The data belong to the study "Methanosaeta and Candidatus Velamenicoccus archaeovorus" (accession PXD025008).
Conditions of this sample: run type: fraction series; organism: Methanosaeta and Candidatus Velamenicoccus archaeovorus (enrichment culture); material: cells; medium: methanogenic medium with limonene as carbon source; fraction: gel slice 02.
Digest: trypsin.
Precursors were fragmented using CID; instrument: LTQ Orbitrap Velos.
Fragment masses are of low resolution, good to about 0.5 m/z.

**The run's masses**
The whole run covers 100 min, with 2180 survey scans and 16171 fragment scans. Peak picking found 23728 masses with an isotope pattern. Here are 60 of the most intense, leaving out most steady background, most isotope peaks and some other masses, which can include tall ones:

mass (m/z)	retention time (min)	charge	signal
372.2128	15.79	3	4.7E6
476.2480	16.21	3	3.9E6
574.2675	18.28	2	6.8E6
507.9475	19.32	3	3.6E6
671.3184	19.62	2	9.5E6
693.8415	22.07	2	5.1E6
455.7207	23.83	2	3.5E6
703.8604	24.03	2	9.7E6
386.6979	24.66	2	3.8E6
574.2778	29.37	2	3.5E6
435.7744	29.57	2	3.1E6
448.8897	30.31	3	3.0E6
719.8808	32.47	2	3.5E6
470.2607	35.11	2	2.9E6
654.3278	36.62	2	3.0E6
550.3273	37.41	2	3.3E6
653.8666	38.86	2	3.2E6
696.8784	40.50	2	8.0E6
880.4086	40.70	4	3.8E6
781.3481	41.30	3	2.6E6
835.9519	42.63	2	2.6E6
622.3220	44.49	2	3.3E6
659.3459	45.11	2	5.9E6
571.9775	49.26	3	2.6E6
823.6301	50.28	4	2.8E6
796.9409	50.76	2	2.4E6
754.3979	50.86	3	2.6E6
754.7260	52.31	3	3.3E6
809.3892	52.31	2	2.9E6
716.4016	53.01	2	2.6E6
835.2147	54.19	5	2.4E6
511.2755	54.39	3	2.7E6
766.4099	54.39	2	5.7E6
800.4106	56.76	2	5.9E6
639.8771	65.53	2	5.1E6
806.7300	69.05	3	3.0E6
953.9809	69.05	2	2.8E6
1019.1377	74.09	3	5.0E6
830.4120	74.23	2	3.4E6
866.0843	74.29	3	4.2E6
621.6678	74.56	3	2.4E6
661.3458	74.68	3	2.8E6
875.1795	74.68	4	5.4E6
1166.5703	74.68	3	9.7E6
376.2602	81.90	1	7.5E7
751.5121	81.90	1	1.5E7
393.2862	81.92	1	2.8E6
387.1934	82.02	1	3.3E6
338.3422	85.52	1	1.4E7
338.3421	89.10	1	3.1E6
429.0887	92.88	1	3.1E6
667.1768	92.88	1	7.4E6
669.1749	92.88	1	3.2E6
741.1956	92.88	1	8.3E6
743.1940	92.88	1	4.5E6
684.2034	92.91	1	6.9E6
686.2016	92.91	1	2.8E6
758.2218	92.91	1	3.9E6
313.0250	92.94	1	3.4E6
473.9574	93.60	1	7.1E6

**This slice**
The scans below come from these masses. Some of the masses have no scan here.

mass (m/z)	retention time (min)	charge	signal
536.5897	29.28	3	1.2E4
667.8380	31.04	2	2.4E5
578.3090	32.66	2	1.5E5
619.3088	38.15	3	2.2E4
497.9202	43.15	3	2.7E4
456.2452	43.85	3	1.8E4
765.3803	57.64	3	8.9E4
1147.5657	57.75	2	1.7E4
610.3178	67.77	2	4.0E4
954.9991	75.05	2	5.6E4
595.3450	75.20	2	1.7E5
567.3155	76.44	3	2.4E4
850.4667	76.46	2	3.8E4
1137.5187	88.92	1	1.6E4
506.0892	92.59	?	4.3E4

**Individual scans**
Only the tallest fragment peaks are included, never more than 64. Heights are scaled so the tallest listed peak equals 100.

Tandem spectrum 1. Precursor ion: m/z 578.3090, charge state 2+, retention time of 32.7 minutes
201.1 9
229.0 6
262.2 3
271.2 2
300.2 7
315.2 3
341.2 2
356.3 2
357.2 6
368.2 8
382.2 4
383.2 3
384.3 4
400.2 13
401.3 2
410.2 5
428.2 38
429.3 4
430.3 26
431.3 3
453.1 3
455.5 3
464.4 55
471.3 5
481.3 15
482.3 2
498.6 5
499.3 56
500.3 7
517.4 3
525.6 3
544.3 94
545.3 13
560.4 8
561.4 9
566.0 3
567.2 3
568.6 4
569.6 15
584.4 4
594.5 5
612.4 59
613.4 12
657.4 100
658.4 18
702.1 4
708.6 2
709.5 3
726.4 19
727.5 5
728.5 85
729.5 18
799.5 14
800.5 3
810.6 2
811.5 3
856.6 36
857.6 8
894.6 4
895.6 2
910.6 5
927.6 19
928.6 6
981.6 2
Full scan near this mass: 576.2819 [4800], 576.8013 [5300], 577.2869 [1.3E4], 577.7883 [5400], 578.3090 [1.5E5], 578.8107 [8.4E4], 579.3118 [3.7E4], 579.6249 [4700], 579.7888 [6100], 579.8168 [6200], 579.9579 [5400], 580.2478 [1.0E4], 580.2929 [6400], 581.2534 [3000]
Explained peaks: 262.2 [y2+] | 430.3 [y4+] | 544.3 [y5+] | 657.4 [y6+] | 728.5 [y7+] | 799.5 [y8+] | 856.6 [y9+] | 927.6 [y10+] | 464.4 [y10++] | 229.0 [b2+] | 300.2 [b3+] | 357.2 [b4+] | 428.2 [b5+] | 499.3 [b6+] | 612.4 [b7+] | 726.4 [b8+] | 894.6 [b10+] | 981.6 [b11+] | 315.2 [y3-H2O+] | 910.6 [y10-NH3+] | 410.2 [b5-H2O+] | 481.3 [b6-H2O+] | 709.5 [b8-NH3+] | 201.1 [a2+] | 471.3 [a6+] | 584.4 [a7+] | 400.2 [a5+ or y8++] | 569.6 [parent-H2O++] | 429.3 [b5+ isotope] | 431.3 [y4+ isotope] | 482.3 [b6-H2O+ isotope] | 500.3 [b6+ isotope] | 545.3 [y5+ isotope] | 613.4 [b7+ isotope] | 658.4 [y6+ isotope] | 727.5 [b8+ isotope] | 729.5 [y7+ isotope] | 800.5 [y8+ isotope] | 857.6 [y9+ isotope] | 895.6 [b10+ isotope] | 928.6 [y10+ isotope]
Sequence: DIAGAAINPASR, confident, 99%

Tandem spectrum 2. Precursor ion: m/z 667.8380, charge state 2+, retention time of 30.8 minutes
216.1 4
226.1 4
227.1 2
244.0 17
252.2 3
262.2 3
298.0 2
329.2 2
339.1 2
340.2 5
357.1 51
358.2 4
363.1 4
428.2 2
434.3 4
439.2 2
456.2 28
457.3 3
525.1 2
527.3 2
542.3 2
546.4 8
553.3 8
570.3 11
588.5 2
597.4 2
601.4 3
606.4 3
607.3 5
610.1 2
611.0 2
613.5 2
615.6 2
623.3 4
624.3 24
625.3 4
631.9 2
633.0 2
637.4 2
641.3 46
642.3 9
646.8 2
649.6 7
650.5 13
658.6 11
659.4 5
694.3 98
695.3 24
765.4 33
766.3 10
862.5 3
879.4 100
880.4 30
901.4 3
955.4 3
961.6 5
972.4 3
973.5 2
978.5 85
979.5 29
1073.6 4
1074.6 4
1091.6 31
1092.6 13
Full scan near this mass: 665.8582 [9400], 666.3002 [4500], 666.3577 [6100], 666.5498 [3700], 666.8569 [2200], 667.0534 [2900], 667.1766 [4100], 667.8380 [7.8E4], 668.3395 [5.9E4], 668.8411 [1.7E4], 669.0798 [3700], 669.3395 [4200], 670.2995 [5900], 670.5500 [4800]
Explained peaks: 262.2 [y2+] | 363.1 [y3+] | 434.3 [y4+] | 694.3 [y6+] | 765.4 [y7+] | 879.4 [y8+] | 978.5 [y9+] | 1091.6 [y10+] | 546.4 [y10++] | 244.0 [b2+] | 357.1 [b3+] | 456.2 [b4+] | 570.3 [b5+] | 641.3 [b6+] | 901.4 [b8+] | 972.4 [b9+] | 226.1 [b2-H2O+] | 339.1 [b3-H2O+] | 340.2 [b3-NH3+] | 439.2 [b4-NH3+] | 553.3 [b5-NH3+] | 623.3 [b6-H2O+] | 624.3 [b6-NH3+] | 955.4 [b9-NH3+] | 216.1 [a2+] | 329.2 [a3+] | 428.2 [a4+] | 658.6 [parent-H2O++] | 358.2 [b3+ isotope] | 457.3 [b4+ isotope] | 625.3 [b6-NH3+ isotope] | 642.3 [b6+ isotope] | 695.3 [y6+ isotope] | 766.3 [y7+ isotope] | 880.4 [y8+ isotope] | 973.5 [b9+ isotope] | 979.5 [y9+ isotope] | 1092.6 [y10+ isotope]
Sequence: NEIVNAPYATSR, confident, 99%

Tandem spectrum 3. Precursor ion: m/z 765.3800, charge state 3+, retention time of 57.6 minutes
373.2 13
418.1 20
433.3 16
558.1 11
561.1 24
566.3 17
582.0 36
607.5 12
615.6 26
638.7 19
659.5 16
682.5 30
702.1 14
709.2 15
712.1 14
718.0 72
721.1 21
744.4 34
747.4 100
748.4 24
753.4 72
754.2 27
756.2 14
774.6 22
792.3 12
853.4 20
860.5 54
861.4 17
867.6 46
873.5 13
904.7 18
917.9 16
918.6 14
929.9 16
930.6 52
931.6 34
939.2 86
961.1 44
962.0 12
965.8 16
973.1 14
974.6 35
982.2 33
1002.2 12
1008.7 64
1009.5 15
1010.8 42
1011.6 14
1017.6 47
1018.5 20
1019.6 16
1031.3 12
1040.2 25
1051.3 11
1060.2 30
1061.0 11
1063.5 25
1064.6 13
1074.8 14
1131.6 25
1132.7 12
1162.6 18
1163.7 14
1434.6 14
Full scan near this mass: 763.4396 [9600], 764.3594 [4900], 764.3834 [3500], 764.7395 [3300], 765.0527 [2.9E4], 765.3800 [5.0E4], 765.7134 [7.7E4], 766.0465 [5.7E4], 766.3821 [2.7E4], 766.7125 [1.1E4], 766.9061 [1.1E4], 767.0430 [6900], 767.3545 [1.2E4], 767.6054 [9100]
Explained peaks: 433.3 [y4+] | 747.4 [y6+] | 860.5 [y7+] | 638.7 [y11++] | 939.2 [y16++] | 974.6 [y17++] | 1040.2 [y18++] | 418.1 [b4+] | 792.3 [b7+] | 1434.6 [b13+] | 718.0 [b13++] | 774.6 [b14++] | 867.6 [b15++] | 982.2 [b17++] | 1017.6 [b18++] | 1074.8 [b19++] | 659.5 [b12-H2O++] | 973.1 [b17-H2O++] | 1008.7 [b18-H2O++] | 561.1 [y5+ or b10++] | 748.4 [y6+ isotope] | 861.4 [y7+ isotope]
Sequence: TNMAPNYNITSQVIWQTANK, probable, 90%

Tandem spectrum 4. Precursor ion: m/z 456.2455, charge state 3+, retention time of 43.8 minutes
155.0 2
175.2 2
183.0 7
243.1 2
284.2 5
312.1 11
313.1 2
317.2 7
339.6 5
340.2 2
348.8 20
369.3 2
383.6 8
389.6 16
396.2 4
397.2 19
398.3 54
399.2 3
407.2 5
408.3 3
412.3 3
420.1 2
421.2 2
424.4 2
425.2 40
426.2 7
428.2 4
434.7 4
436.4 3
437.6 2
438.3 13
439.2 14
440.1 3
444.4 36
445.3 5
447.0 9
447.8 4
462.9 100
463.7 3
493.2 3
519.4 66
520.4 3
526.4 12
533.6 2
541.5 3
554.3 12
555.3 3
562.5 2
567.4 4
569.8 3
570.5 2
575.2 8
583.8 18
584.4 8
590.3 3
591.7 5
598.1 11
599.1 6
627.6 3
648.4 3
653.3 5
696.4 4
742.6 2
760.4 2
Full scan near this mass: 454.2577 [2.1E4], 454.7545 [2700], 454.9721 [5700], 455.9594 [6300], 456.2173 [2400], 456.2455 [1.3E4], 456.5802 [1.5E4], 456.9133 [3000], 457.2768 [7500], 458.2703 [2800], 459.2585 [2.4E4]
Explained peaks: 317.2 [y3+] | 567.4 [y5+] | 696.4 [y6+] | 348.8 [y6++] | 398.3 [y7++] | 462.9 [y8++] | 519.4 [y9++] | 583.8 [y10++] | 312.1 [b3-H2O+] | 425.2 [b4-H2O+] | 554.3 [b10++ or b5-H2O+] | 426.2 [b4-H2O+ isotope]
Sequence: EAEIEVELHGLK, confident, 99%

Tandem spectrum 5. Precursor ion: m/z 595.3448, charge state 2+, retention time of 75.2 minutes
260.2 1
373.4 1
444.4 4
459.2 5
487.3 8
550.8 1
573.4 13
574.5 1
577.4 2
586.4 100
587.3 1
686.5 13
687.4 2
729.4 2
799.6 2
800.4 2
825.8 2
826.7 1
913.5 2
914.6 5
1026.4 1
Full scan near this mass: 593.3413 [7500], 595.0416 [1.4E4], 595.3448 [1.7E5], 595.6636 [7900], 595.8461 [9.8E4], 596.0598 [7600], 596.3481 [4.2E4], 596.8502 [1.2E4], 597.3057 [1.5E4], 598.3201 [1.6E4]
Explained peaks: 260.2 [y2+] | 373.4 [y3+] | 444.4 [y4+] | 573.4 [y5+] | 686.5 [y6+] | 914.6 [y8+] | 487.3 [b4-NH3+] | 729.4 [b6-NH3+] | 913.5 [b8-NH3+] | 586.4 [parent-H2O++] | 574.5 [y5+ isotope] | 687.4 [y6+ isotope]
Sequence: QFDLLEAILK, confident, 99%

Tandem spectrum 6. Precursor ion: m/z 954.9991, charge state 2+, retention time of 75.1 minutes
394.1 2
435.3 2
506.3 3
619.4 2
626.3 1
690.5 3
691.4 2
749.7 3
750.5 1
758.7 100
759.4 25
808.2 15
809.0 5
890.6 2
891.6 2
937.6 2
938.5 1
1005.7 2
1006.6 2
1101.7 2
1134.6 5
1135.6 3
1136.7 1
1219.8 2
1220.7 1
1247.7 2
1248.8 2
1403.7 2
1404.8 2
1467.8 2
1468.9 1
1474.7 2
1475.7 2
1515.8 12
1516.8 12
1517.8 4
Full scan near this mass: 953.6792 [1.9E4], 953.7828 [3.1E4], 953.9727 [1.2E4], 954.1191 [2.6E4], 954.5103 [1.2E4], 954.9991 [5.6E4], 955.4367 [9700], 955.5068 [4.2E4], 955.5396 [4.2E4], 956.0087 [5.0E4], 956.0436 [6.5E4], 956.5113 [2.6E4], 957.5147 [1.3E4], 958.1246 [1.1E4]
Explained peaks: 435.3 [y3+] | 506.3 [y4+] | 619.4 [y5+] | 690.5 [y6+] | 890.6 [y8+] | 1005.7 [y9+] | 1134.6 [y10+] | 1515.8 [y14+] | 758.7 [y14++] | 808.2 [y15++] | 1403.7 [b13+] | 1474.7 [b14+] | 691.4 [y6+ isotope] | 891.6 [y8+ isotope] | 1135.6 [y10+ isotope] | 1404.8 [b13+ isotope] | 1475.7 [b14+ isotope] | 1516.8 [y14+ isotope]
Sequence: MYVPGNLEDSIALAFIR, confident, 99%

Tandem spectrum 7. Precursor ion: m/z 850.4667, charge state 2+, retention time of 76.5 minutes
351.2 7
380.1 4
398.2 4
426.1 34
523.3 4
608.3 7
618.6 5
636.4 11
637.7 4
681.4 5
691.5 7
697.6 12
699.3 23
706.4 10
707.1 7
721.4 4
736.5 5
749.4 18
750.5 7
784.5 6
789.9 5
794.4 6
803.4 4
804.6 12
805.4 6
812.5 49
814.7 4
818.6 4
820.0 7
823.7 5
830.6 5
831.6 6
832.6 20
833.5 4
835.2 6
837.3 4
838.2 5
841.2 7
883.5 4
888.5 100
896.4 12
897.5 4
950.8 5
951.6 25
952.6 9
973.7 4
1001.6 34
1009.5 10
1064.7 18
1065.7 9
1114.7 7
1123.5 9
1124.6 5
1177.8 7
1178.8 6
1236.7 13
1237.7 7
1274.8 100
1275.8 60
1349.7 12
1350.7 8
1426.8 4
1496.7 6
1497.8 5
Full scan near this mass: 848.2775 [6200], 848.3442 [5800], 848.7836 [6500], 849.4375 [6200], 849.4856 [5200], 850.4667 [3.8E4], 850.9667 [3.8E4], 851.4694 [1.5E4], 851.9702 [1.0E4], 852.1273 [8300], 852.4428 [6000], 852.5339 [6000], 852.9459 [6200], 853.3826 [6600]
Explained peaks: 888.5 [y8+] | 1001.6 [y9+] | 1114.7 [y10+] | 736.5 [y13++] | 699.3 [b6+] | 812.5 [b7+] | 1426.8 [b13+] | 426.1 [y4-H2O+] | 681.4 [b6-H2O+] | 794.4 [b7-H2O+]
Sequence: DILDEILPEAFAVVR, probable, 90%

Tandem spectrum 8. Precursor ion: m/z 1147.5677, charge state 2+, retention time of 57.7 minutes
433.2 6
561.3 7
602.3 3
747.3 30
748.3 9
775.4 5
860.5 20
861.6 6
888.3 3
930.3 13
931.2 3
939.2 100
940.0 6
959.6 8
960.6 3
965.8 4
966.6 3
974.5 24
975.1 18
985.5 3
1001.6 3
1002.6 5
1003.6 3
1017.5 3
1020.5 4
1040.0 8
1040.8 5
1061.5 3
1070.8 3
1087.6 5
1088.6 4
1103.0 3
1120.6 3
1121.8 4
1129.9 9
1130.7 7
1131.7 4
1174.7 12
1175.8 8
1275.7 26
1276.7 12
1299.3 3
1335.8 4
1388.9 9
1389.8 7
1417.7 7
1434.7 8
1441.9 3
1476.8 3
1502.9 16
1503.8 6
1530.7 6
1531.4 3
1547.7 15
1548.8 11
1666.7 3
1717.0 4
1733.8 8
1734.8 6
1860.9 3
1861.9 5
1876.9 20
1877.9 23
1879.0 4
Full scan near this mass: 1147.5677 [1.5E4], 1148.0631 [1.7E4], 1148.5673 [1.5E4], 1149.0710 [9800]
The same neutral mass as scan 3, in a different charge state and at about the same time. Recurring here: scan 3's b13+, y4+, y6+, y7+, y16++, y17++ and y18++.
Explained peaks: 433.2 [y4+] | 561.3 [y5+] | 747.3 [y6+] | 860.5 [y7+] | 959.6 [y8+] | 1087.6 [y9+] | 1174.7 [y10+] | 1275.7 [y11+] | 1388.9 [y12+] | 1502.9 [y13+] | 1876.9 [y16+] | 939.2 [y16++] | 974.5 [y17++] | 1040.0 [y18++] | 1120.6 [b10+] | 1434.7 [b13+] | 1547.7 [b14+] | 1733.8 [b15+] | 1861.9 [b16+] | 775.4 [b7-NH3+] | 888.3 [b8-H2O+] | 1417.7 [b13-NH3+] | 1530.7 [b14-NH3+] | 748.3 [y6+ isotope] | 861.6 [y7+ isotope] | 960.6 [y8+ isotope] | 1088.6 [y9+ isotope] | 1175.8 [y10+ isotope] | 1276.7 [y11+ isotope] | 1389.8 [y12+ isotope] | 1503.8 [y13+ isotope] | 1548.8 [b14+ isotope] | 1734.8 [b15+ isotope] | 1877.9 [y16+ isotope]
Sequence: TNMAPNYNITSQVIWQTANK, confident, 99%

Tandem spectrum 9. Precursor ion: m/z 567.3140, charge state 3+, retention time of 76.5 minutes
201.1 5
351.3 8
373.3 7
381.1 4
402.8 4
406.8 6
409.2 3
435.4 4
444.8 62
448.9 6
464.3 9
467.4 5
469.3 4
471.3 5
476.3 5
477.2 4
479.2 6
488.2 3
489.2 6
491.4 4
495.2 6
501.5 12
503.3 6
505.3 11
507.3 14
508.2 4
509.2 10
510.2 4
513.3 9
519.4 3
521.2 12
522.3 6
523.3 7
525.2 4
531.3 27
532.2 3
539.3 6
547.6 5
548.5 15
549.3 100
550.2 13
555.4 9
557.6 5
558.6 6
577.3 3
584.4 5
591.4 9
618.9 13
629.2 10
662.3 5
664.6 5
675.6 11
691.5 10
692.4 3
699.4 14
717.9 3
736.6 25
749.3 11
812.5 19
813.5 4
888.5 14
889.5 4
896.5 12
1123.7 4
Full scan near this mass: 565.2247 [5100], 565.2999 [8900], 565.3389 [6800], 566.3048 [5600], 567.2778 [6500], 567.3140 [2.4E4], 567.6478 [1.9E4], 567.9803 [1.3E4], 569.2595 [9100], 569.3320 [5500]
Same neutral mass as scan 7, at another charge and at about the same time. The peaks in common include that scan's b6+, b7+, y8+ and y13++.
Explained peaks: 373.3 [y3+] | 591.4 [y5+] | 662.3 [y6+] | 888.5 [y8+] | 444.8 [y8++] | 501.5 [y9++] | 736.6 [y13++] | 699.4 [b6+] | 812.5 [b7+] | 406.8 [b7++] | 555.4 [b10++] | 629.2 [b11++] | 201.1 [a2+] | 549.3 [y10-H2O++ or y10-NH3++] | 813.5 [b7+ isotope] | 889.5 [y8+ isotope]
Sequence: DILDEILPEAFAVVR, confident, 99%

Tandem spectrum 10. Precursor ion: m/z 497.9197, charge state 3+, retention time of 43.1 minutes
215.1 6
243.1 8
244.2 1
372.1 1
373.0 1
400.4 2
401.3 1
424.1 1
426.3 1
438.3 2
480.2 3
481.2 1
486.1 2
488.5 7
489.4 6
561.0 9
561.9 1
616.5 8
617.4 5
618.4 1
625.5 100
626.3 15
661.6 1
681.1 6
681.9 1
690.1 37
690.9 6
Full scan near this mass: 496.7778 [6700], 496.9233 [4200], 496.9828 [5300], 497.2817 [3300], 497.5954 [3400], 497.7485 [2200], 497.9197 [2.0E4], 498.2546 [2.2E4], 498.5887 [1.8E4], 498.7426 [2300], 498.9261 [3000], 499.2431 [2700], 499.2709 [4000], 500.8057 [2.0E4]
Explained peaks: 488.5 [y4+] | 561.0 [y9++] | 625.5 [y10++] | 690.1 [y11++] | 243.1 [b2+] | 616.5 [y10-H2O++] | 681.1 [y11-H2O++] | 215.1 [a2+]
Sequence: IEESREMESLLR, confident, 99%

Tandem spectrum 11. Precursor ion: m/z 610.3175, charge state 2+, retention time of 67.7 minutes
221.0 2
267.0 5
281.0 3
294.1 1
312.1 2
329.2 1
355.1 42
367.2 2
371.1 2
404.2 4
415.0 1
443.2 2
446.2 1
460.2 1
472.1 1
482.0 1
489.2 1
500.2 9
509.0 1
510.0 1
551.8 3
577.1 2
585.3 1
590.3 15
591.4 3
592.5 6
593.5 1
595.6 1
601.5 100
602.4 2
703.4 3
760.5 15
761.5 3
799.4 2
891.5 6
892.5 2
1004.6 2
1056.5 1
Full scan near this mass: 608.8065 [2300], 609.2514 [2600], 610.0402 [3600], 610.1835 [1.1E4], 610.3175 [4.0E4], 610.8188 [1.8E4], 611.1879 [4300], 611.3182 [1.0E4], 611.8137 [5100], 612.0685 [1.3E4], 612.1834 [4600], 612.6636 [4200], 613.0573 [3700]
Explained peaks: 404.2 [y3+] | 590.3 [y4+] | 703.4 [y5+] | 760.5 [y6+] | 891.5 [y7+] | 1004.6 [y8+] | 443.2 [b4-NH3+] | 500.2 [b5-NH3+] | 799.4 [b7-NH3+] | 601.5 [parent-H2O++] | 591.4 [y4+ isotope] | 761.5 [y6+ isotope] | 892.5 [y7+ isotope]
Sequence: QSIMGLWWAK, confident, 99%

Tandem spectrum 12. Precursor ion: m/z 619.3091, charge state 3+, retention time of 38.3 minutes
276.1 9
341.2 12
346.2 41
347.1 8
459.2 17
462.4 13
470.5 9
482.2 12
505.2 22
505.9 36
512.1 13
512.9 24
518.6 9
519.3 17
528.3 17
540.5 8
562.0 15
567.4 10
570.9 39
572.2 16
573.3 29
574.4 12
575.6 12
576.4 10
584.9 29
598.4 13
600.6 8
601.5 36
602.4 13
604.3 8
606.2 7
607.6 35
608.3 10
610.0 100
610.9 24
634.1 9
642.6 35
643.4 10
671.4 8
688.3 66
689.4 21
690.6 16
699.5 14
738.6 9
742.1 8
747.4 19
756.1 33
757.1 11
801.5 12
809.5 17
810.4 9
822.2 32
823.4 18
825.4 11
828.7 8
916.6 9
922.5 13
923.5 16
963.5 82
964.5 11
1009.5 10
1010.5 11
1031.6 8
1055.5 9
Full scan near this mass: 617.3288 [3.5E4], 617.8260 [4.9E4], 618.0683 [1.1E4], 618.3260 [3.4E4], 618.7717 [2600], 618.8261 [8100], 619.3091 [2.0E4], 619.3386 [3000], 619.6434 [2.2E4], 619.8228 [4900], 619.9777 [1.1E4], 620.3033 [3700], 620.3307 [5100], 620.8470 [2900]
Explained peaks: 346.2 [y3+] | 459.2 [y4+] | 573.3 [y5+] | 688.3 [y6+] | 801.5 [y7+] | 916.6 [y8+] | 572.2 [b5+] | 825.4 [b8+] | 1055.5 [b10+] | 528.3 [b10++] | 584.9 [b11++] | 699.5 [b13++] | 756.1 [b14++] | 519.3 [b10-H2O++] | 642.6 [b12++ or y12++] | 574.4 [y5+ isotope] | 689.4 [y6+ isotope]
Sequence: LKDSQGPVDDIDNLGNR, confident, 99%

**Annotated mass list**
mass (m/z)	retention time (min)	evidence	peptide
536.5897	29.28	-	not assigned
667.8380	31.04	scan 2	NEIVNAPYATSR
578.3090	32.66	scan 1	DIAGAAINPASR
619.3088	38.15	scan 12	LKDSQGPVDDIDNLGNR
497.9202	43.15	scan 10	IEESREMESLLR
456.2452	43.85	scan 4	EAEIEVELHGLK
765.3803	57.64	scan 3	TNMAPNYNITSQVIWQTANK
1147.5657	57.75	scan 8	TNMAPNYNITSQVIWQTANK
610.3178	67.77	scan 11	QSIMGLWWAK
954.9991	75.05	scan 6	MYVPGNLEDSIALAFIR
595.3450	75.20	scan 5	QFDLLEAILK
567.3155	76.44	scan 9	DILDEILPEAFAVVR
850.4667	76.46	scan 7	DILDEILPEAFAVVR
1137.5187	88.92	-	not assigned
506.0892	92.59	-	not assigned